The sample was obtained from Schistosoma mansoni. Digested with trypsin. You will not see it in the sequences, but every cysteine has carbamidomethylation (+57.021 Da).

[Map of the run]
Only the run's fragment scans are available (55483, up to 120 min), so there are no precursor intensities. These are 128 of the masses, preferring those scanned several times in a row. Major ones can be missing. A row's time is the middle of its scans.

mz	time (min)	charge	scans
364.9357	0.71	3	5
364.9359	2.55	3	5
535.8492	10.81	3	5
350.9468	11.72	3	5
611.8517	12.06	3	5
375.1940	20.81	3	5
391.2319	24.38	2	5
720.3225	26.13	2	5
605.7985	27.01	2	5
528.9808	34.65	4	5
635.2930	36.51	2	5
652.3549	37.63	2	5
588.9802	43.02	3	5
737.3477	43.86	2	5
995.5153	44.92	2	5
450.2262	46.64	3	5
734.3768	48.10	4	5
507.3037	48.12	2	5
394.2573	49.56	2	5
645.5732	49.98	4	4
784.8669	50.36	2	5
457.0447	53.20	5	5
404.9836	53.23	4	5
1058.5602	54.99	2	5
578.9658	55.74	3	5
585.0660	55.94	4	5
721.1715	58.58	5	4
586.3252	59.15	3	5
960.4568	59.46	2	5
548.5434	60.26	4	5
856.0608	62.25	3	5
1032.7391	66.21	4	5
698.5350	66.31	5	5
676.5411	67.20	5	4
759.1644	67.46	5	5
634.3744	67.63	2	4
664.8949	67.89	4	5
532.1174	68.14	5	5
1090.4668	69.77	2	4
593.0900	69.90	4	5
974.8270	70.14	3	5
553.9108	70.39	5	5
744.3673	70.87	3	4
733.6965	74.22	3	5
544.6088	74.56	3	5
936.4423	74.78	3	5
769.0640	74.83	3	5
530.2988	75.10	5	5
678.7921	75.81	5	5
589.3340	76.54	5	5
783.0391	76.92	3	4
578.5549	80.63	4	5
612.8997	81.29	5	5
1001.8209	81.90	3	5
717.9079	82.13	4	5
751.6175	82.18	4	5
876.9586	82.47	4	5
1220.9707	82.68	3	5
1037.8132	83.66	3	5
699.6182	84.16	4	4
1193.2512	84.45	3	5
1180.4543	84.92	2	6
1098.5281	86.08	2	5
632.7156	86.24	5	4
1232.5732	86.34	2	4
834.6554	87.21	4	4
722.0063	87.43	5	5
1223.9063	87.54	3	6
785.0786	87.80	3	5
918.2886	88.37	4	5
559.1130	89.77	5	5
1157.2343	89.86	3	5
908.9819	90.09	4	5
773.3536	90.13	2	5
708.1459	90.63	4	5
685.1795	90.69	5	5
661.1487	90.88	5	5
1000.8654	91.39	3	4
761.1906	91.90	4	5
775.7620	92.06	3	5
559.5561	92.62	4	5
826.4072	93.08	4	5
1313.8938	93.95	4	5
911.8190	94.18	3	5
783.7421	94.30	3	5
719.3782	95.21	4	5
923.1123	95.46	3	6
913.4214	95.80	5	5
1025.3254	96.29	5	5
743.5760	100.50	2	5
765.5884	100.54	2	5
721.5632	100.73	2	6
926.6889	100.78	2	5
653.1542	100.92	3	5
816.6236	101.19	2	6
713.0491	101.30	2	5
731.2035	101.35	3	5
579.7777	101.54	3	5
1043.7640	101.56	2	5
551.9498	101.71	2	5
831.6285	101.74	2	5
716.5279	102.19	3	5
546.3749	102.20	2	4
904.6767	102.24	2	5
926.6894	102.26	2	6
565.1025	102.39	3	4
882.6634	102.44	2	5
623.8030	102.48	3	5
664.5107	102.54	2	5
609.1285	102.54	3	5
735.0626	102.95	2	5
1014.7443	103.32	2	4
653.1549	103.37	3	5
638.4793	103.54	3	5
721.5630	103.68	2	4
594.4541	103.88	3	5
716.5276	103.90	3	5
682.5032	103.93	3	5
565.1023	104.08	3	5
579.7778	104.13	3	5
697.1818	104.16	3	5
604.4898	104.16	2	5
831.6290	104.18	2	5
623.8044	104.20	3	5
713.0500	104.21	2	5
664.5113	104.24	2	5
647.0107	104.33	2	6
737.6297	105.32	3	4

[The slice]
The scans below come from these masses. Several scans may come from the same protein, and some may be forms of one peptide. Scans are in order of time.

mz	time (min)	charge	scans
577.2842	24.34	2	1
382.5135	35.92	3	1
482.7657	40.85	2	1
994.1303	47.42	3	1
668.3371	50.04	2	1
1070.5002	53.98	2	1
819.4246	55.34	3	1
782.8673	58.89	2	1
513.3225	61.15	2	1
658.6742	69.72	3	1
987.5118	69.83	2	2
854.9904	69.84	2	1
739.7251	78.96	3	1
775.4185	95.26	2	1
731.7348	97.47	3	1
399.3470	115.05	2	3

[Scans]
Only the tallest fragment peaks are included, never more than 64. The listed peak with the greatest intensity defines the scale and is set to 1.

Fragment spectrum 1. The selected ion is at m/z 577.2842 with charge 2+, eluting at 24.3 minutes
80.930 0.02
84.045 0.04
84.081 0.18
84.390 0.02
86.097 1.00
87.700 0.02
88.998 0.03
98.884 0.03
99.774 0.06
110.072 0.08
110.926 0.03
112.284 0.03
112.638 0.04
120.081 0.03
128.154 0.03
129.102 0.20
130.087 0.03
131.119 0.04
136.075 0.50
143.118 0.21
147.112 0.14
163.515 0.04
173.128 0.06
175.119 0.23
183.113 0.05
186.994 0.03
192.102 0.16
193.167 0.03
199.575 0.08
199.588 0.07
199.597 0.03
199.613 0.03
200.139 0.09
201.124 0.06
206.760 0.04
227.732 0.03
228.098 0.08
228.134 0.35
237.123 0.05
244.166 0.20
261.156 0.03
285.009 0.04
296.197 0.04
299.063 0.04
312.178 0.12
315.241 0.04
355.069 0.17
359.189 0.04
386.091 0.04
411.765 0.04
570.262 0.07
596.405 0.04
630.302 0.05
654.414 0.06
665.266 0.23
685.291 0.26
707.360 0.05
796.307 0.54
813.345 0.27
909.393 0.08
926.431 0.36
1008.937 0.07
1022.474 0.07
Putative peptide: INLQDEEHR (confidence 99%)
Source protein: Putative vacuolar protein sorting 26, vps26 (A0A3Q0KV94)
Ions assigned:
80.930 0.02 ?
84.045 0.04 imm. E-H2O
84.081 0.18 ?
84.390 0.02 ?
86.097 1.00 imm. L/I
87.700 0.02 ?
88.998 0.03 ?
98.884 0.03 ?
99.774 0.06 ?
110.072 0.08 imm. H
110.926 0.03 ?
112.284 0.03 ?
112.638 0.04 ?
120.081 0.03 ?
128.154 0.03 ?
129.102 0.20 ?
130.087 0.03 ?
131.119 0.04 ?
136.075 0.50 ?
143.118 0.21 ?
147.112 0.14 ?
163.515 0.04 ?
173.128 0.06 ?
175.119 0.23 y(1)
183.113 0.05 ?
186.994 0.03 ?
192.102 0.16 ?
193.167 0.03 ?
199.575 0.08 ?
199.588 0.07 ?
199.597 0.03 ?
199.613 0.03 ?
200.139 0.09 a(2)
201.124 0.06 ?
206.760 0.04 ?
227.732 0.03 ?
228.098 0.08 ?
228.134 0.35 b(2)
237.123 0.05 ?
244.166 0.20 ?
261.156 0.03 ?
285.009 0.04 ?
296.197 0.04 ?
299.063 0.04 ?
312.178 0.12 y(2)
315.241 0.04 ?
355.069 0.17 ?
359.189 0.04 ?
386.091 0.04 ?
411.765 0.04 ?
570.262 0.07 y(4)
596.405 0.04 ?
630.302 0.05 ?
654.414 0.06 ?
665.266 0.23 ?
685.291 0.26 y(5)
707.360 0.05 ?
796.307 0.54 ?
813.345 0.27 y(6)
909.393 0.08 y(7)-NH3
926.431 0.36 y(7)
1008.937 0.07 ?
1022.474 0.07 y(8)-H2O

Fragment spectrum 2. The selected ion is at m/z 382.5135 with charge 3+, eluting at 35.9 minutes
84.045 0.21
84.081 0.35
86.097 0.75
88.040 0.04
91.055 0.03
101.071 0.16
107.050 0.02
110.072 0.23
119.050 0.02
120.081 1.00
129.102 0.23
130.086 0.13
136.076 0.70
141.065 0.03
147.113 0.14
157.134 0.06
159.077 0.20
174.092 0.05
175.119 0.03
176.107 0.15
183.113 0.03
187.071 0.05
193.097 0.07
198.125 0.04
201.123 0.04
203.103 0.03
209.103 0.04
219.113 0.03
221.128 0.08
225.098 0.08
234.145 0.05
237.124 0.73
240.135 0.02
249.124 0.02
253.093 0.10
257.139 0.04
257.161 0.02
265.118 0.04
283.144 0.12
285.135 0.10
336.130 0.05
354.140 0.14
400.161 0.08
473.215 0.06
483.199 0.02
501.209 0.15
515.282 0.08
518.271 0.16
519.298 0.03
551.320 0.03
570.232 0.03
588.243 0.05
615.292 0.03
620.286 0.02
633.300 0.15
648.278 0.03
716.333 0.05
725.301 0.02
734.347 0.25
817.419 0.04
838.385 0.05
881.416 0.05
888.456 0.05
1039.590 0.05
Putative peptide: TYFTDHFSK (confidence 99%)
Source protein: Cytochrome c oxidase subunit 6A1, mitochondrial (G4VFB1)
Ions assigned:
84.045 0.21 ?
84.081 0.35 imm. K-NH3
86.097 0.75 ?
88.040 0.04 imm. D
91.055 0.03 ?
101.071 0.16 ?
107.050 0.02 ?
110.072 0.23 imm. H
119.050 0.02 ?
120.081 1.00 imm. F
129.102 0.23 y(1)-H2O
130.086 0.13 y(1)-NH3
136.076 0.70 imm. Y
141.065 0.03 ?
147.113 0.14 y(1)
157.134 0.06 ?
159.077 0.20 ?
174.092 0.05 ?
175.119 0.03 ?
176.107 0.15 ?
183.113 0.03 ?
187.071 0.05 ?
193.097 0.07 ?
198.125 0.04 ?
201.123 0.04 ?
203.103 0.03 ?
209.103 0.04 ?
219.113 0.03 ?
221.128 0.08 int FT-CO
225.098 0.08 int DH-CO
234.145 0.05 y(2)
237.124 0.73 a(2)
240.135 0.02 ?
249.124 0.02 int FT
253.093 0.10 int DH
257.139 0.04 int HF-CO
257.161 0.02 ?
265.118 0.04 b(2)
283.144 0.12 ?
285.135 0.10 int HF
336.130 0.05 int TDH-H2O
354.140 0.14 int TDH
400.161 0.08 int DHF
473.215 0.06 ?
483.199 0.02 ?
501.209 0.15 int FTDH
515.282 0.08 ?
518.271 0.16 y(4)
519.298 0.03 ?
551.320 0.03 ?
570.232 0.03 ?
588.243 0.05 ?
615.292 0.03 y(5)-H2O
620.286 0.02 ?
633.300 0.15 y(5)
648.278 0.03 ?
716.333 0.05 y(6)-H2O
725.301 0.02 ?
734.347 0.25 y(6)
817.419 0.04 ?
838.385 0.05 ?
881.416 0.05 y(7)
888.456 0.05 ?
1039.590 0.05 ?

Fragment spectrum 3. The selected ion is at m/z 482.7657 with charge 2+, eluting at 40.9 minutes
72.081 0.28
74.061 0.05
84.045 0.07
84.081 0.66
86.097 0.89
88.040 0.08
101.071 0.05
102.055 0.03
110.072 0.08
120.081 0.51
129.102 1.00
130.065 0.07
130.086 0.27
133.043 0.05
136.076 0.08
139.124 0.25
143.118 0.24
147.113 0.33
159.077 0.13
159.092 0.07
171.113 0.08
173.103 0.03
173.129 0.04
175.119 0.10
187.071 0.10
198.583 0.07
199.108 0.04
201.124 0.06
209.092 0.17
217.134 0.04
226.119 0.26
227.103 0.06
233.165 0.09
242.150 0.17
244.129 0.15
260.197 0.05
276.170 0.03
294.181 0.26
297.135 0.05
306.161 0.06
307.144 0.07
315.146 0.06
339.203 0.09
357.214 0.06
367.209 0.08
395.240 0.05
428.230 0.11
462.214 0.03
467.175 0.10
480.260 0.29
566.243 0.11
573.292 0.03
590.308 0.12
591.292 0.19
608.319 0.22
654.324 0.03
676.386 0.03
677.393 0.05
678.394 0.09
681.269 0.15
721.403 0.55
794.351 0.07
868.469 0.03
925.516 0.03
Putative peptide: DKIQWFK (confidence 99%)
Source protein: Titin (A0A5K4F2F1)
Ions assigned:
72.081 0.28 ?
74.061 0.05 ?
84.045 0.07 imm. Q-NH3
84.081 0.66 imm. K-NH3
86.097 0.89 imm. L/I
88.040 0.08 a(1)
101.071 0.05 imm. Q
102.055 0.03 ?
110.072 0.08 ?
120.081 0.51 imm. F
129.102 1.00 y(1)-H2O
130.065 0.07 ?
130.086 0.27 y(1)-NH3
133.043 0.05 ?
136.076 0.08 ?
139.124 0.25 ?
143.118 0.24 ?
147.113 0.33 y(1)
159.077 0.13 ?
159.092 0.07 imm. W
171.113 0.08 ?
173.103 0.03 ?
173.129 0.04 ?
175.119 0.10 ?
187.071 0.10 ?
198.583 0.07 ?
199.108 0.04 ?
201.124 0.06 ?
209.092 0.17 ?
217.134 0.04 ?
226.119 0.26 b(2)-H2O
227.103 0.06 b(2)-NH3
233.165 0.09 ?
242.150 0.17 int IQ
244.129 0.15 b(2)
260.197 0.05 ?
276.170 0.03 y(2)-H2O
294.181 0.26 y(2)
297.135 0.05 ?
306.161 0.06 ?
307.144 0.07 ?
315.146 0.06 int QW
339.203 0.09 b(3)-H2O
357.214 0.06 b(3)
367.209 0.08 ?
395.240 0.05 ?
428.230 0.11 int IQW
462.214 0.03 int QWF
467.175 0.10 ?
480.260 0.29 y(3)
566.243 0.11 ?
573.292 0.03 ?
590.308 0.12 y(4)-H2O
591.292 0.19 y(4)-NH3
608.319 0.22 y(4)
654.324 0.03 b(5)-NH3
676.386 0.03 ?
677.393 0.05 ?
678.394 0.09 ?
681.269 0.15 ?
721.403 0.55 y(5)
794.351 0.07 ?
868.469 0.03 ?
925.516 0.03 ?

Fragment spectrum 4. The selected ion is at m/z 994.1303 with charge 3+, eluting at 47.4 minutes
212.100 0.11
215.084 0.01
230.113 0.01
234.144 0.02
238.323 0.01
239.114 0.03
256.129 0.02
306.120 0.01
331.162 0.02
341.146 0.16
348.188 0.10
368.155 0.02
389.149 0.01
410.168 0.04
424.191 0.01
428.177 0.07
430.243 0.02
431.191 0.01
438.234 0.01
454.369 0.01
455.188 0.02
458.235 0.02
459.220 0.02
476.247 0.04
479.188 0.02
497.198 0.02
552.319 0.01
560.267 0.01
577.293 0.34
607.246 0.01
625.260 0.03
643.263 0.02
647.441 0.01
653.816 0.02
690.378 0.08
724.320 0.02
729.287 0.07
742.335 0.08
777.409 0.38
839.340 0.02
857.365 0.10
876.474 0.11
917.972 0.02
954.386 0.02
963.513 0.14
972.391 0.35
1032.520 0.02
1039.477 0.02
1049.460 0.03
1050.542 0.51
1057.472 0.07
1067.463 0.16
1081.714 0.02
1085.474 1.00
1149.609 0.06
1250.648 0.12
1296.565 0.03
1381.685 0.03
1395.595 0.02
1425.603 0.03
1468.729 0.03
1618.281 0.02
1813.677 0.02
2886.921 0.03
Putative peptide: HTESSTVDDLPNESSMTVSSVSITQNSK (confidence 99%)
Source protein: Putative vacuolar protein sorting 26, vps26 (A0A3Q0KV94)
Ions assigned:
212.100 0.11 ?
215.084 0.01 ?
230.113 0.01 y(4)-NH3++
234.144 0.02 y(2)
238.323 0.01 ?
239.114 0.03 b(2)
256.129 0.02 ?
306.120 0.01 ?
331.162 0.02 y(3)-NH3
341.146 0.16 int PNE
348.188 0.10 y(3)
368.155 0.02 b(3)
389.149 0.01 ?
410.168 0.04 ?
424.191 0.01 ?
428.177 0.07 int PNES
430.243 0.02 ?
431.191 0.01 int TQNS
438.234 0.01 ?
454.369 0.01 ?
455.188 0.02 b(4)
458.235 0.02 y(4)-H2O
459.220 0.02 y(4)-NH3
476.247 0.04 y(4)
479.188 0.02 ?
497.198 0.02 ?
552.319 0.01 ?
560.267 0.01 y(5)-NH3
577.293 0.34 y(5)
607.246 0.01 ?
625.260 0.03 b(6)-H2O
643.263 0.02 b(6)
647.441 0.01 ?
653.816 0.02 ?
690.378 0.08 y(6)
724.320 0.02 b(7)-H2O
729.287 0.07 ?
742.335 0.08 b(7)
777.409 0.38 y(7)
839.340 0.02 ?
857.365 0.10 b(8)
876.474 0.11 y(8)
917.972 0.02 ?
954.386 0.02 b(9)-H2O
963.513 0.14 y(9)
972.391 0.35 b(9)
1032.520 0.02 y(10)-H2O
1039.477 0.02 ?
1049.460 0.03 ?
1050.542 0.51 y(10)
1057.472 0.07 a(10)
1067.463 0.16 b(10)-H2O
1081.714 0.02 ?
1085.474 1.00 b(10)
1149.609 0.06 y(11)
1250.648 0.12 y(12)
1296.565 0.03 b(12)
1381.685 0.03 y(13)
1395.595 0.02 ?
1425.603 0.03 b(13)
1468.729 0.03 y(14)
1618.281 0.02 ?
1813.677 0.02 ?
2886.921 0.03 ?

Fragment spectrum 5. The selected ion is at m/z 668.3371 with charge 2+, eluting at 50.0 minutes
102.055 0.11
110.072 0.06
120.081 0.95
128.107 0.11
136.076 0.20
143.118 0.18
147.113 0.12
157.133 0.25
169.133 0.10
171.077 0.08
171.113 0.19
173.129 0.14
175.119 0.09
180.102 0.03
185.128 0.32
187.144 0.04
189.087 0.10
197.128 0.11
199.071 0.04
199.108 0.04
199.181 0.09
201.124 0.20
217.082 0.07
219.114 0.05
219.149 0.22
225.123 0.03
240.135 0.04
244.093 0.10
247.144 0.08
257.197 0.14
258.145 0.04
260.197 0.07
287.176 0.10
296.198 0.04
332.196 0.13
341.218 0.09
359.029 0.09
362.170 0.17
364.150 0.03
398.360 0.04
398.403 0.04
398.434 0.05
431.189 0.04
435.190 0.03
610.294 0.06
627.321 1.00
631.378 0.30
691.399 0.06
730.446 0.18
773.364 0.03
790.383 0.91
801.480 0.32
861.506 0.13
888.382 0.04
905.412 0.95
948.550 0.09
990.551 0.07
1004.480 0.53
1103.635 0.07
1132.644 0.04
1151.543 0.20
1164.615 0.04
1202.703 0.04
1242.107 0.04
Putative peptide: ALFVDYPGSGGPR (confidence 99%)
Source protein: 17S U2 SnRNP complex component HTATSF1 (A0A3Q0KQ31)
Ions assigned:
102.055 0.11 ?
110.072 0.06 ?
120.081 0.95 imm. F
128.107 0.11 ?
136.076 0.20 imm. Y
143.118 0.18 ?
147.113 0.12 ?
157.133 0.25 a(2)
169.133 0.10 ?
171.077 0.08 ?
171.113 0.19 ?
173.129 0.14 ?
175.119 0.09 y(1)
180.102 0.03 ?
185.128 0.32 b(2)
187.144 0.04 ?
189.087 0.10 ?
197.128 0.11 ?
199.071 0.04 ?
199.108 0.04 ?
199.181 0.09 ?
201.124 0.20 ?
217.082 0.07 ?
219.114 0.05 ?
219.149 0.22 int FV-CO
225.123 0.03 ?
240.135 0.04 ?
244.093 0.10 ?
247.144 0.08 int FV
257.197 0.14 ?
258.145 0.04 ?
260.197 0.07 ?
287.176 0.10 ?
296.198 0.04 ?
332.196 0.13 b(3)
341.218 0.09 ?
359.029 0.09 ?
362.170 0.17 int FVD
364.150 0.03 ?
398.360 0.04 ?
398.403 0.04 ?
398.434 0.05 ?
431.189 0.04 ?
435.190 0.03 ?
610.294 0.06 y(7)-NH3
627.321 1.00 y(7)
631.378 0.30 ?
691.399 0.06 ?
730.446 0.18 ?
773.364 0.03 y(8)-NH3
790.383 0.91 y(8)
801.480 0.32 ?
861.506 0.13 ?
888.382 0.04 y(9)-NH3
905.412 0.95 y(9)
948.550 0.09 ?
990.551 0.07 ?
1004.480 0.53 y(10)
1103.635 0.07 ?
1132.644 0.04 ?
1151.543 0.20 y(11)
1164.615 0.04 ?
1202.703 0.04 ?
1242.107 0.04 ?
Likely interfering peptide: VTSTESPVVLEGLSIDKTK (3+, m/z 668.37): 147.113 -> y(1) | 201.124 -> b(2) | 691.399 -> y(6) | 861.506 -> y(8) | 990.551 -> y(9) | 1103.635 -> y(10) | 1202.703 -> y(11)

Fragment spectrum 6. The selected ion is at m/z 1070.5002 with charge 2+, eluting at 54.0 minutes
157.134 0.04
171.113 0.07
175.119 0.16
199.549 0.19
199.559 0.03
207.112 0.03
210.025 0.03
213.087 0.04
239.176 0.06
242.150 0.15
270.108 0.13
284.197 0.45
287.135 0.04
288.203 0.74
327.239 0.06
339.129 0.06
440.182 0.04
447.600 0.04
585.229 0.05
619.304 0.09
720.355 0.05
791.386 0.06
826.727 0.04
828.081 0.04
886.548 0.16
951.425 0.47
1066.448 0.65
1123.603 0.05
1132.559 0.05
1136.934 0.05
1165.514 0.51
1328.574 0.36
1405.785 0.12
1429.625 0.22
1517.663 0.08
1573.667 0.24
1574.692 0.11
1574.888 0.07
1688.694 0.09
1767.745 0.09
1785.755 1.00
Putative peptide: LGLAPDGSTYVDCATSEDIR (confidence 99%)
Source protein: Putative myotrophin (A0A3Q0KHR8)
Ions assigned:
157.134 0.04 ?
171.113 0.07 b(2)
175.119 0.16 y(1)
199.549 0.19 ?
199.559 0.03 ?
207.112 0.03 ?
210.025 0.03 ?
213.087 0.04 int PD
239.176 0.06 ?
242.150 0.15 int GLA
270.108 0.13 int PDG
284.197 0.45 b(3)
287.135 0.04 ?
288.203 0.74 y(2)
327.239 0.06 ?
339.129 0.06 ?
440.182 0.04 ?
447.600 0.04 ?
585.229 0.05 ?
619.304 0.09 y(5)
720.355 0.05 y(6)
791.386 0.06 y(7)
826.727 0.04 ?
828.081 0.04 ?
886.548 0.16 ?
951.425 0.47 y(8)
1066.448 0.65 y(9)
1123.603 0.05 ?
1132.559 0.05 ?
1136.934 0.05 ?
1165.514 0.51 y(10)
1328.574 0.36 y(11)
1405.785 0.12 ?
1429.625 0.22 y(12)
1517.663 0.08 ?
1573.667 0.24 y(14)
1574.692 0.11 ?
1574.888 0.07 ?
1688.694 0.09 y(15)
1767.745 0.09 y(16)-H2O
1785.755 1.00 y(16)

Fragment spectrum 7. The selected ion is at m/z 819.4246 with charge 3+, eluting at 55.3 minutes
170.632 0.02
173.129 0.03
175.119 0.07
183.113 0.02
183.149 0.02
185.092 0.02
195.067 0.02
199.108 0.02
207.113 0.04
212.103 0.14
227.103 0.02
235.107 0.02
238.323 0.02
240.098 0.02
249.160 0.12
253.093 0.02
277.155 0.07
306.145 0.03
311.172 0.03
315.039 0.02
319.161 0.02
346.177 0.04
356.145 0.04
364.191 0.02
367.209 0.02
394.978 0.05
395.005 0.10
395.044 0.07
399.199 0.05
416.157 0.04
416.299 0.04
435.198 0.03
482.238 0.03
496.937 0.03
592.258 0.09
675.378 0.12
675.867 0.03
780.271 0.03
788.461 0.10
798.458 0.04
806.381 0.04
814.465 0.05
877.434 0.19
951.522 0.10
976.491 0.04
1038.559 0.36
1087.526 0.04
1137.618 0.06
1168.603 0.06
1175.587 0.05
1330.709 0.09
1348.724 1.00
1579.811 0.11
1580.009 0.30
Putative peptide: LYSFAQQNGVPNVSYISGDKIR (confidence 90%)
Source protein: L-2-hydroxyglutarate dehydrogenase, mitochondrial (G4LWL6)
Ions assigned:
170.632 0.02 ?
173.129 0.03 ?
175.119 0.07 y(1)
183.113 0.02 ?
183.149 0.02 ?
185.092 0.02 ?
195.067 0.02 ?
199.108 0.02 ?
207.113 0.04 int SF-CO
212.103 0.14 int PN
227.103 0.02 ?
235.107 0.02 int SF
238.323 0.02 ?
240.098 0.02 ?
249.160 0.12 a(2)
253.093 0.02 ?
277.155 0.07 b(2)
306.145 0.03 int SFA
311.172 0.03 int VPN
315.039 0.02 ?
319.161 0.02 ?
346.177 0.04 b(3)-H2O
356.145 0.04 ?
364.191 0.02 b(3)
367.209 0.02 ?
394.978 0.05 ?
395.005 0.10 ?
395.044 0.07 ?
399.199 0.05 int QNGV
416.157 0.04 ?
416.299 0.04 y(3)
435.198 0.03 ?
482.238 0.03 ?
496.937 0.03 ?
592.258 0.09 ?
675.378 0.12 y(6)
675.867 0.03 ?
780.271 0.03 ?
788.461 0.10 y(7)
798.458 0.04 ?
806.381 0.04 ?
814.465 0.05 ?
877.434 0.19 ?
951.522 0.10 y(8)
976.491 0.04 ?
1038.559 0.36 y(9)
1087.526 0.04 ?
1137.618 0.06 y(10)
1168.603 0.06 ?
1175.587 0.05 ?
1330.709 0.09 y(12)-H2O
1348.724 1.00 y(12)
1579.811 0.11 ?
1580.009 0.30 ?

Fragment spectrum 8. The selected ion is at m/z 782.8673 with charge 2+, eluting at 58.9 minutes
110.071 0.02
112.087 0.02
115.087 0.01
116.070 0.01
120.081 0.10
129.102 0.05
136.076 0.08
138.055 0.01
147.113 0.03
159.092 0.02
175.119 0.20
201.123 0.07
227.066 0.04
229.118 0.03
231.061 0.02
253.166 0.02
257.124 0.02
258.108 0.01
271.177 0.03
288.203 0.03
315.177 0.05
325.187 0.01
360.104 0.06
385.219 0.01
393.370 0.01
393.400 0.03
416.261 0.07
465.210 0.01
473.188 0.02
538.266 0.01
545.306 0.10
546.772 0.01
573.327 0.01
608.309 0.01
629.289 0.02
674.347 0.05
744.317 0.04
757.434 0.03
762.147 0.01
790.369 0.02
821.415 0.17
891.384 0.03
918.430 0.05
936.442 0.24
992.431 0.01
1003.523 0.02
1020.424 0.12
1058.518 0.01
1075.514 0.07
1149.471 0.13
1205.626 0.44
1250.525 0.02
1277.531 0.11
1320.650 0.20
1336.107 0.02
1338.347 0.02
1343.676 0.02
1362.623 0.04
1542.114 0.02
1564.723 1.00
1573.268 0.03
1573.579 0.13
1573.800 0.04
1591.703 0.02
Putative peptide: [+42.0106]-SDDLRDFEEQIR (confidence 99%)
Source protein: 17S U2 SnRNP complex component HTATSF1 (A0A3Q0KQ31)
Ions assigned:
110.071 0.02 ?
112.087 0.02 imm. R-NH3
115.087 0.01 ?
116.070 0.01 ?
120.081 0.10 imm. F
129.102 0.05 ?
136.076 0.08 ?
138.055 0.01 ?
147.113 0.03 ?
159.092 0.02 ?
175.119 0.20 y(1)
201.123 0.07 int DL-CO
227.066 0.04 b(2)-H2O
229.118 0.03 int DL
231.061 0.02 int DD
253.166 0.02 ?
257.124 0.02 ?
258.108 0.01 int EQ
271.177 0.03 y(2)-NH3
288.203 0.03 y(2)
315.177 0.05 ?
325.187 0.01 ?
360.104 0.06 b(3)
385.219 0.01 int DLR
393.370 0.01 ?
393.400 0.03 ?
416.261 0.07 y(3)
465.210 0.01 ?
473.188 0.02 b(4)
538.266 0.01 y(8)-NH3++
545.306 0.10 y(4)
546.772 0.01 y(8)++
573.327 0.01 ?
608.309 0.01 ?
629.289 0.02 b(5)
674.347 0.05 y(5)
744.317 0.04 b(6)
757.434 0.03 ?
762.147 0.01 ?
790.369 0.02 ?
821.415 0.17 y(6)
891.384 0.03 b(7)
918.430 0.05 y(7)-H2O
936.442 0.24 y(7)
992.431 0.01 a(8)
1003.523 0.02 ?
1020.424 0.12 b(8)
1058.518 0.01 ?
1075.514 0.07 y(8)-NH3
1149.471 0.13 b(9)
1205.626 0.44 y(9)
1250.525 0.02 ?
1277.531 0.11 b(10)
1320.650 0.20 y(10)
1336.107 0.02 ?
1338.347 0.02 ?
1343.676 0.02 ?
1362.623 0.04 ?
1542.114 0.02 ?
1564.723 1.00 parent
1573.268 0.03 ?
1573.579 0.13 ?
1573.800 0.04 ?
1591.703 0.02 ?

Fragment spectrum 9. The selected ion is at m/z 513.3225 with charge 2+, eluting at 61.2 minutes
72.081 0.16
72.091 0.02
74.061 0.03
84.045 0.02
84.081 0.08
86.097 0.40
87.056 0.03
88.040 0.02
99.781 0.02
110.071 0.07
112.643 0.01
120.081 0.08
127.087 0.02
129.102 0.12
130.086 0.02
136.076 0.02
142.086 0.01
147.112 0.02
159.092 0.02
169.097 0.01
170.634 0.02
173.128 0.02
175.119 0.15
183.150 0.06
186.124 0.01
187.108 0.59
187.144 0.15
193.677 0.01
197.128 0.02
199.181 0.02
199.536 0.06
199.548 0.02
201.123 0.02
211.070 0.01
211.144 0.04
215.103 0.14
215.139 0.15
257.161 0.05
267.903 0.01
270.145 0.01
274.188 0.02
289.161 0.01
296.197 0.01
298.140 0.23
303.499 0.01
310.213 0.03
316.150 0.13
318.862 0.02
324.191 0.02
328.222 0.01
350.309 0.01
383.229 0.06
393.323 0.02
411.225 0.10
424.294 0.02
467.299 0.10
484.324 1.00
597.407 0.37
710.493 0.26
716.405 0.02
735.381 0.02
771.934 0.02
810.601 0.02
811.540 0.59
Putative peptide: DVTLIPIVR (confidence 99%)
Source protein: 17S U2 SnRNP complex component HTATSF1 (A0A3Q0KQ31)
Ions assigned:
72.081 0.16 imm. V
72.091 0.02 ?
74.061 0.03 imm. T
84.045 0.02 ?
84.081 0.08 ?
86.097 0.40 imm. L/I
87.056 0.03 ?
88.040 0.02 a(1)
99.781 0.02 ?
110.071 0.07 ?
112.643 0.01 ?
120.081 0.08 ?
127.087 0.02 ?
129.102 0.12 ?
130.086 0.02 ?
136.076 0.02 ?
142.086 0.01 ?
147.112 0.02 ?
159.092 0.02 ?
169.097 0.01 ?
170.634 0.02 ?
173.128 0.02 int VT-CO
175.119 0.15 y(1)
183.150 0.06 int IP-CO
186.124 0.01 ?
187.108 0.59 a(2)
187.144 0.15 int TL-CO
193.677 0.01 ?
197.128 0.02 int TL-H2O
199.181 0.02 ?
199.536 0.06 ?
199.548 0.02 ?
201.123 0.02 int VT
211.070 0.01 ?
211.144 0.04 int IP
215.103 0.14 b(2)
215.139 0.15 int TL
257.161 0.05 y(2)-NH3
267.903 0.01 ?
270.145 0.01 ?
274.188 0.02 y(2)
289.161 0.01 ?
296.197 0.01 ?
298.140 0.23 b(3)-H2O
303.499 0.01 ?
310.213 0.03 int PIV
316.150 0.13 b(3)
318.862 0.02 ?
324.191 0.02 ?
328.222 0.01 int TLI
350.309 0.01 ?
383.229 0.06 ?
393.323 0.02 ?
411.225 0.10 b(4)-H2O
424.294 0.02 ?
467.299 0.10 y(4)-NH3
484.324 1.00 y(4)
597.407 0.37 y(5)
710.493 0.26 y(6)
716.405 0.02 ?
735.381 0.02 ?
771.934 0.02 ?
810.601 0.02 ?
811.540 0.59 y(7)

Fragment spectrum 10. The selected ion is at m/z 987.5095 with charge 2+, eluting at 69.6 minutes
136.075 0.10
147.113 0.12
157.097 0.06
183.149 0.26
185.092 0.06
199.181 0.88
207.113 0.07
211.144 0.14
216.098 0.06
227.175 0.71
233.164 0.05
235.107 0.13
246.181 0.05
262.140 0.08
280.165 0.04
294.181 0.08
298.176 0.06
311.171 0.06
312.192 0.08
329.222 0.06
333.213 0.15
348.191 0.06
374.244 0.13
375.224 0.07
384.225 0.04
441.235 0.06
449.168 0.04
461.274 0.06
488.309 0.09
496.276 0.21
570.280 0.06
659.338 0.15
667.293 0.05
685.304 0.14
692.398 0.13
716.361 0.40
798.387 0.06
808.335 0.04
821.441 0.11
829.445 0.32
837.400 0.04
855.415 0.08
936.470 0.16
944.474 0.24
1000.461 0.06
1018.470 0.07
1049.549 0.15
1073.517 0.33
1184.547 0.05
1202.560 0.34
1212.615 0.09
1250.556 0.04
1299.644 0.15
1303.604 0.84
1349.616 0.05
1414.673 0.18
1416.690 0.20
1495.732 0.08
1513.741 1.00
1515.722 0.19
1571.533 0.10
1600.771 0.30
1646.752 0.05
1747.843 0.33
Putative peptide: IIFSPLTEEDLGYYSVK (confidence 99%)
Source protein: Titin (A0A5K4F2F1)
Ions assigned:
136.075 0.10 imm. Y
147.113 0.12 y(1)
157.097 0.06 int SP-CO
183.149 0.26 int PL-CO
185.092 0.06 int SP
199.181 0.88 a(2)
207.113 0.07 int FS-CO
211.144 0.14 int PL
216.098 0.06 ?
227.175 0.71 b(2)
233.164 0.05 ?
235.107 0.13 int FS
246.181 0.05 y(2)
262.140 0.08 ?
280.165 0.04 int SPL-H2O
294.181 0.08 int PLT-H2O
298.176 0.06 int SPL
311.171 0.06 ?
312.192 0.08 int PLT
329.222 0.06 ?
333.213 0.15 y(3)
348.191 0.06 int IFS
374.244 0.13 b(3)
375.224 0.07 ?
384.225 0.04 ?
441.235 0.06 int PLTE
449.168 0.04 ?
461.274 0.06 b(4)
488.309 0.09 ?
496.276 0.21 y(4)
570.280 0.06 int PLTEE
659.338 0.15 y(5)
667.293 0.05 ?
685.304 0.14 int PLTEED
692.398 0.13 ?
716.361 0.40 y(6)
798.387 0.06 ?
808.335 0.04 ?
821.441 0.11 ?
829.445 0.32 y(7)
837.400 0.04 ?
855.415 0.08 ?
936.470 0.16 ?
944.474 0.24 y(8)
1000.461 0.06 ?
1018.470 0.07 ?
1049.549 0.15 ?
1073.517 0.33 y(9)
1184.547 0.05 y(10)-H2O
1202.560 0.34 y(10)
1212.615 0.09 ?
1250.556 0.04 ?
1299.644 0.15 ?
1303.604 0.84 y(11)
1349.616 0.05 ?
1414.673 0.18 ?
1416.690 0.20 y(12)
1495.732 0.08 y(13)-H2O
1513.741 1.00 y(13)
1515.722 0.19 ?
1571.533 0.10 ?
1600.771 0.30 y(14)
1646.752 0.05 ?
1747.843 0.33 y(15)
Likely interfering peptide: LGGTMTDSYLDEGFLLDK (2+, m/z 987.97): 262.140 -> y(2) | 375.224 -> y(3) | 488.309 -> y(4) | 692.398 -> y(6) | 821.441 -> y(7) | 936.470 -> y(8) | 1049.549 -> y(9) | 1212.615 -> y(10) | 1299.644 -> y(11) | 1414.673 -> y(12) | 1515.722 -> y(13) | 1646.752 -> y(14)

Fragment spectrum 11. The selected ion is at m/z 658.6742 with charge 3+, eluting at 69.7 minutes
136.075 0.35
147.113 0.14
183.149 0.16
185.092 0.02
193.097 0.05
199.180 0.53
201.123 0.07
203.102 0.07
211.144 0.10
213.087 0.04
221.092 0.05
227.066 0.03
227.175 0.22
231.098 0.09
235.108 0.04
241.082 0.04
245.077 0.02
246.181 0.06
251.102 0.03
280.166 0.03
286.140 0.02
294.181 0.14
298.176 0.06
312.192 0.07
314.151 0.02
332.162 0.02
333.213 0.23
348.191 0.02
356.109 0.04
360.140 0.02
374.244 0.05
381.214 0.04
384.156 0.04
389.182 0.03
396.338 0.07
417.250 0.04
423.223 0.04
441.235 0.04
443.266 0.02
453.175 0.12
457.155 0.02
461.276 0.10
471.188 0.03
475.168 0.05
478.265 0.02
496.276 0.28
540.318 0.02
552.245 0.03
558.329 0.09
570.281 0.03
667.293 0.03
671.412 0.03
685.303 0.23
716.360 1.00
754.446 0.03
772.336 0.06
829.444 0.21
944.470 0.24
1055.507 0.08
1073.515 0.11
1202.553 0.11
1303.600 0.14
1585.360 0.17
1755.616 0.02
The same neutral mass as scan 10, in a different charge state and at about the same time. The peaks in common include that scan's y(3), y(4), y(6), y(7), y(8), y(9), y(10) and y(11).
Putative peptide: IIFSPLTEEDLGYYSVK (confidence 99%)
Source protein: Titin (A0A5K4F2F1)
Ions assigned:
136.075 0.35 imm. Y
147.113 0.14 y(1)
183.149 0.16 int PL-CO
185.092 0.02 int SP
193.097 0.05 int GY-CO
199.180 0.53 a(2)
201.123 0.07 ?
203.102 0.07 int TE-CO
211.144 0.10 int PL
213.087 0.04 int TE-H2O
221.092 0.05 int GY
227.066 0.03 int ED-H2O
227.175 0.22 b(2)
231.098 0.09 int TE
235.108 0.04 int FS
241.082 0.04 ?
245.077 0.02 int ED
246.181 0.06 y(2)
251.102 0.03 int YS
280.166 0.03 int SPL-H2O
286.140 0.02 int DLG
294.181 0.14 int PLT-H2O
298.176 0.06 int SPL
312.192 0.07 int PLT
314.151 0.02 int FSP-H2O
332.162 0.02 int FSP
333.213 0.23 y(3)
348.191 0.02 int IFS
356.109 0.04 ?
360.140 0.02 int TEE
374.244 0.05 b(3)
381.214 0.04 ?
384.156 0.04 int GYY
389.182 0.03 ?
396.338 0.07 ?
417.250 0.04 ?
423.223 0.04 ?
441.235 0.04 int PLTE
443.266 0.02 b(4)-H2O
453.175 0.12 ?
457.155 0.02 ?
461.276 0.10 b(4)
471.188 0.03 int GYYS
475.168 0.05 int TEED
478.265 0.02 y(4)-H2O
496.276 0.28 y(4)
540.318 0.02 b(5)-H2O
552.245 0.03 ?
558.329 0.09 b(5)
570.281 0.03 int PLTEE
667.293 0.03 ?
671.412 0.03 b(6)
685.303 0.23 int PLTEED
716.360 1.00 y(6)
754.446 0.03 b(7)-H2O
772.336 0.06 ?
829.444 0.21 y(7)
944.470 0.24 y(8)
1055.507 0.08 y(9)-H2O
1073.515 0.11 y(9)
1202.553 0.11 y(10)
1303.600 0.14 y(11)
1585.360 0.17 ?
1755.616 0.02 ?

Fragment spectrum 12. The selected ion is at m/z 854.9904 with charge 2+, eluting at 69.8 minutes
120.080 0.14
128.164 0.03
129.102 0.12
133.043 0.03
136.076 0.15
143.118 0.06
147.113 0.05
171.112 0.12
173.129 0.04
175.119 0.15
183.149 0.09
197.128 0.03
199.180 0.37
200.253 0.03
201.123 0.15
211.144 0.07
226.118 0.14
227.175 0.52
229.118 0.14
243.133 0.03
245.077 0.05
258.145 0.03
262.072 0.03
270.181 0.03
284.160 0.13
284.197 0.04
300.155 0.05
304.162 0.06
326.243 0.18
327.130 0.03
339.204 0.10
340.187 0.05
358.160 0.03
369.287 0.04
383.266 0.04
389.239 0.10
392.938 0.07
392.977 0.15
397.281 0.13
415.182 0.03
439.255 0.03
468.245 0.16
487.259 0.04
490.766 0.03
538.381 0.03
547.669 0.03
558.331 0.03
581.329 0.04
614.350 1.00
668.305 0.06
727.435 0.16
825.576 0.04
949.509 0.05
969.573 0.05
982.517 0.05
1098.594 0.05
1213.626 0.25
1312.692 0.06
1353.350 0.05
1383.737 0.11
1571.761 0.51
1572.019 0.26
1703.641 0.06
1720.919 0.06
Putative peptide: LIVAVDELELPQLEK (confidence 99%)
Source protein: L-2-hydroxyglutarate dehydrogenase, mitochondrial (G4LWL6)
Ions assigned:
120.080 0.14 ?
128.164 0.03 ?
129.102 0.12 y(1)-H2O
133.043 0.03 ?
136.076 0.15 ?
143.118 0.06 int VA-CO
147.113 0.05 y(1)
171.112 0.12 int VA
173.129 0.04 ?
175.119 0.15 ?
183.149 0.09 int LP-CO
197.128 0.03 ?
199.180 0.37 a(2)
200.253 0.03 ?
201.123 0.15 ?
211.144 0.07 int LP
226.118 0.14 int PQ
227.175 0.52 b(2)
229.118 0.14 ?
243.133 0.03 int EL
245.077 0.05 int DE
258.145 0.03 y(2)-H2O
262.072 0.03 ?
270.181 0.03 int VAV
284.160 0.13 ?
284.197 0.04 int IVA
300.155 0.05 ?
304.162 0.06 ?
326.243 0.18 b(3)
327.130 0.03 ?
339.204 0.10 int LPQ
340.187 0.05 int ELP
358.160 0.03 int DEL
369.287 0.04 a(4)
383.266 0.04 int IVAV
389.239 0.10 y(3)
392.938 0.07 ?
392.977 0.15 ?
397.281 0.13 b(4)
415.182 0.03 int AVDE
439.255 0.03 ?
468.245 0.16 int ELPQ
487.259 0.04 ?
490.766 0.03 ?
538.381 0.03 ?
547.669 0.03 ?
558.331 0.03 ?
581.329 0.04 ?
614.350 1.00 y(5)
668.305 0.06 ?
727.435 0.16 y(6)
825.576 0.04 ?
949.509 0.05 ?
969.573 0.05 ?
982.517 0.05 ?
1098.594 0.05 y(9)
1213.626 0.25 y(10)
1312.692 0.06 y(11)
1353.350 0.05 ?
1383.737 0.11 y(12)
1571.761 0.51 ?
1572.019 0.26 ?
1703.641 0.06 ?
1720.919 0.06 ?

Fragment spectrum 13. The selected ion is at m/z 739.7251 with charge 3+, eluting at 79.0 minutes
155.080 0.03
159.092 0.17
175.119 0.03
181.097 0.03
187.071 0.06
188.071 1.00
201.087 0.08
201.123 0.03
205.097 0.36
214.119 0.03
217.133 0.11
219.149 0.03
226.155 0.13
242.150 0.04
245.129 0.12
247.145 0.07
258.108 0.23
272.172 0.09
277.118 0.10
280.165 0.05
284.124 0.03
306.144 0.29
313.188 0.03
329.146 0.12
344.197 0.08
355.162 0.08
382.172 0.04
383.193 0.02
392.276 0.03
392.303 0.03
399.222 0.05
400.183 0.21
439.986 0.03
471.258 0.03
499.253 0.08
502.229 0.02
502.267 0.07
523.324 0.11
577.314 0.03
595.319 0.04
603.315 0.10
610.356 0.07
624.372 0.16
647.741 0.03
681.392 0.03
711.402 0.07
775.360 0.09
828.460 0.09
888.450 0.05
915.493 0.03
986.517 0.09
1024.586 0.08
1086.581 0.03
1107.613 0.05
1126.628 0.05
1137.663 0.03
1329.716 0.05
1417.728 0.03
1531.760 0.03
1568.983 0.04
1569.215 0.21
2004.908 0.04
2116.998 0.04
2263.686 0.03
Putative peptide: AGEAAVFEIPFVASPKPTVTW (confidence 98%)
Source protein: Titin (A0A5K4F2F1)
Ions assigned:
155.080 0.03 ?
159.092 0.17 imm. W
175.119 0.03 ?
181.097 0.03 ?
187.071 0.06 ?
188.071 1.00 ?
201.087 0.08 ?
201.123 0.03 ?
205.097 0.36 y(1)
214.119 0.03 ?
217.133 0.11 ?
219.149 0.03 ?
226.155 0.13 ?
242.150 0.04 int AAV
245.129 0.12 ?
247.145 0.07 ?
258.108 0.23 b(3)
272.172 0.09 ?
277.118 0.10 ?
280.165 0.05 ?
284.124 0.03 ?
306.144 0.29 y(2)
313.188 0.03 int SPK
329.146 0.12 b(4)
344.197 0.08 int PFV
355.162 0.08 ?
382.172 0.04 b(5)-H2O
383.193 0.02 ?
392.276 0.03 ?
392.303 0.03 ?
399.222 0.05 int PTVT
400.183 0.21 b(5)
439.986 0.03 ?
471.258 0.03 a(6)
499.253 0.08 b(6)
502.229 0.02 ?
502.267 0.07 int PFVAS
523.324 0.11 int PKPTV
577.314 0.03 ?
595.319 0.04 ?
603.315 0.10 y(5)
610.356 0.07 ?
624.372 0.16 int PKPTVT
647.741 0.03 ?
681.392 0.03 ?
711.402 0.07 ?
775.360 0.09 b(8)
828.460 0.09 y(7)
888.450 0.05 b(9)
915.493 0.03 y(8)
986.517 0.09 ?
1024.586 0.08 ?
1086.581 0.03 ?
1107.613 0.05 ?
1126.628 0.05 ?
1137.663 0.03 ?
1329.716 0.05 y(12)
1417.728 0.03 ?
1531.760 0.03 ?
1568.983 0.04 ?
1569.215 0.21 ?
2004.908 0.04 ?
2116.998 0.04 ?
2263.686 0.03 ?

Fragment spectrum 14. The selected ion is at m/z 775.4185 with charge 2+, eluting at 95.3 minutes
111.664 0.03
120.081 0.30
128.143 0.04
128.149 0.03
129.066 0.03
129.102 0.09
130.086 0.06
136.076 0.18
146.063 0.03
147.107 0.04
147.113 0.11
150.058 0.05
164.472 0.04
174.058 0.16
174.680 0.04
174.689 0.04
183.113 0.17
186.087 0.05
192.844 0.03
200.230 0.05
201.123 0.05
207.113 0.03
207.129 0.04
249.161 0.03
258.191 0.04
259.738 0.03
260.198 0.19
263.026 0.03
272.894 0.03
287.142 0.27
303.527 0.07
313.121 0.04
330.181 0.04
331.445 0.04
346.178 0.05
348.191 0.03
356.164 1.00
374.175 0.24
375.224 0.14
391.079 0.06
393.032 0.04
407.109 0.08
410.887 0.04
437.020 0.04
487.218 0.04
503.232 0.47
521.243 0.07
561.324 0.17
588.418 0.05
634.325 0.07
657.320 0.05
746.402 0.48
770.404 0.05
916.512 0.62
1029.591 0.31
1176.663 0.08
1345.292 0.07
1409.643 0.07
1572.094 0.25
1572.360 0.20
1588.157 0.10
Putative peptide: [+42.0106]-MLSFLGLGQSVDIK (confidence 99%)
Source protein: Putative vacuolar protein sorting 26, vps26 (A0A3Q0KV94)
Ions assigned:
111.664 0.03 ?
120.081 0.30 imm. F
128.143 0.04 ?
128.149 0.03 ?
129.066 0.03 ?
129.102 0.09 y(1)-H2O
130.086 0.06 y(1)-NH3
136.076 0.18 ?
146.063 0.03 a(1)
147.107 0.04 ?
147.113 0.11 y(1)
150.058 0.05 ?
164.472 0.04 ?
174.058 0.16 b(1)
174.680 0.04 ?
174.689 0.04 ?
183.113 0.17 int LS-H2O
186.087 0.05 int GQ
192.844 0.03 ?
200.230 0.05 ?
201.123 0.05 int LS
207.113 0.03 ?
207.129 0.04 ?
249.161 0.03 ?
258.191 0.04 ?
259.738 0.03 ?
260.198 0.19 y(2)
263.026 0.03 ?
272.894 0.03 ?
287.142 0.27 b(2)
303.527 0.07 ?
313.121 0.04 ?
330.181 0.04 int LSF-H2O
331.445 0.04 ?
346.178 0.05 a(3)
348.191 0.03 int LSF
356.164 1.00 b(3)-H2O
374.175 0.24 b(3)
375.224 0.14 y(3)
391.079 0.06 ?
393.032 0.04 ?
407.109 0.08 ?
410.887 0.04 ?
437.020 0.04 ?
487.218 0.04 ?
503.232 0.47 b(4)-H2O
521.243 0.07 b(4)
561.324 0.17 y(5)
588.418 0.05 ?
634.325 0.07 b(5)
657.320 0.05 ?
746.402 0.48 y(7)
770.404 0.05 ?
916.512 0.62 y(9)
1029.591 0.31 y(10)
1176.663 0.08 y(11)
1345.292 0.07 ?
1409.643 0.07 ?
1572.094 0.25 ?
1572.360 0.20 ?
1588.157 0.10 ?

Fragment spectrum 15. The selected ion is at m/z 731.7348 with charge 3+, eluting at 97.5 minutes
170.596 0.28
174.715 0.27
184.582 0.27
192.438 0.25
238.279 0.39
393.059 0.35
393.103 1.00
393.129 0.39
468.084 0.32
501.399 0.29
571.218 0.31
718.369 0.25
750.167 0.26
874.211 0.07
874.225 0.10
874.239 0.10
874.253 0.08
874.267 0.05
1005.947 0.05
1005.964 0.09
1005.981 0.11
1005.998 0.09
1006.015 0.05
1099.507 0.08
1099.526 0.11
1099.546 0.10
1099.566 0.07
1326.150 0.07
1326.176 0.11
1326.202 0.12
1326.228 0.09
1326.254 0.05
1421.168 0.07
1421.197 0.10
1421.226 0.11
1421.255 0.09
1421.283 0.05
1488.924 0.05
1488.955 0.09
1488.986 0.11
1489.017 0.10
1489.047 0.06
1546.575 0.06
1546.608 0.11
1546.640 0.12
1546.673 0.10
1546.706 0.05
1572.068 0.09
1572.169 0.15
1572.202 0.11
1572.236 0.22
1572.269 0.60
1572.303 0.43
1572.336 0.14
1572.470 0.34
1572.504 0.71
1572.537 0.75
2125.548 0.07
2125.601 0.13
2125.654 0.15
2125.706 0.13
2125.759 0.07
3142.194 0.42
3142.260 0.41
Putative peptide: no confident match

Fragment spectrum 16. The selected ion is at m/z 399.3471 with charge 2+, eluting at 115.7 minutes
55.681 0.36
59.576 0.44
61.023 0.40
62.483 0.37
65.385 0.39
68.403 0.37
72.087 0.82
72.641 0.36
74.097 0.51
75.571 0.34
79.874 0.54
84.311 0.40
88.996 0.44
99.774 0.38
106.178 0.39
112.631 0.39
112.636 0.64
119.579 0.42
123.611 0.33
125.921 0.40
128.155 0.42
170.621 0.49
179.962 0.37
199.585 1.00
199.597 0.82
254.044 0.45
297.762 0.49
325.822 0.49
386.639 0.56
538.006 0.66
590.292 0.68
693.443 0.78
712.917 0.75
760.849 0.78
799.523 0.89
Putative peptide: none found

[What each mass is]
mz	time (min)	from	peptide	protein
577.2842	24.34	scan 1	INLQDEEHR	Putative vacuolar protein sorting 26, vps26 (A0A3Q0KV94)
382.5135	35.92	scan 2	TYFTDHFSK	Cytochrome c oxidase subunit 6A1, mitochondrial (G4VFB1)
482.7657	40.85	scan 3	DKIQWFK	Titin (A0A5K4F2F1)
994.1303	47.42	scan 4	HTESSTVDDLPNESSMTVSSVSITQNSK	Putative vacuolar protein sorting 26, vps26 (A0A3Q0KV94)
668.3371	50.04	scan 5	ALFVDYPGSGGPR	17S U2 SnRNP complex component HTATSF1 (A0A3Q0KQ31)
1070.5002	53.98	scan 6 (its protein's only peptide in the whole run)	LGLAPDGSTYVDCATSEDIR	Putative myotrophin (A0A3Q0KHR8) (rests on one peptide)
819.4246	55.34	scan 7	LYSFAQQNGVPNVSYISGDKIR	L-2-hydroxyglutarate dehydrogenase, mitochondrial (G4LWL6)
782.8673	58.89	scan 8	[+42.0106]-SDDLRDFEEQIR	17S U2 SnRNP complex component HTATSF1 (A0A3Q0KQ31)
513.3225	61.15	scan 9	DVTLIPIVR	17S U2 SnRNP complex component HTATSF1 (A0A3Q0KQ31)
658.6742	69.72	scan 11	IIFSPLTEEDLGYYSVK	Titin (A0A5K4F2F1)
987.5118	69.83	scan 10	IIFSPLTEEDLGYYSVK	Titin (A0A5K4F2F1)
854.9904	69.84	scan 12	LIVAVDELELPQLEK	L-2-hydroxyglutarate dehydrogenase, mitochondrial (G4LWL6)
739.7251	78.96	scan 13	AGEAAVFEIPFVASPKPTVTW	Titin (A0A5K4F2F1)
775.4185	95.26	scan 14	[+42.0106]-MLSFLGLGQSVDIK	Putative vacuolar protein sorting 26, vps26 (A0A3Q0KV94)
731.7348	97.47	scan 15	unknown	-
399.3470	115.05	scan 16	unknown	-

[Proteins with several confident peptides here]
- Scans 1, 4 and 14: 3 peptides of Putative vacuolar protein sorting 26, vps26 (A0A3Q0KV94). These scans cover residues 1-23 and 418-445 of its 445 residues.
- Scans 3, 10, 11 and 13: 3 peptides of Titin (A0A5K4F2F1). These scans cover residues 154-160, 186-202 and 846-866 of its 1078 residues.
- Scans 5, 8 and 9: 3 peptides of 17S U2 SnRNP complex component HTATSF1 (A0A3Q0KQ31). These scans cover residues 2-13, 397-405 and 452-464 of its 576 residues.
- Scans 7 and 12: 2 peptides of L-2-hydroxyglutarate dehydrogenase, mitochondrial (G4LWL6). These scans cover residues 115-151 of its 451 residues.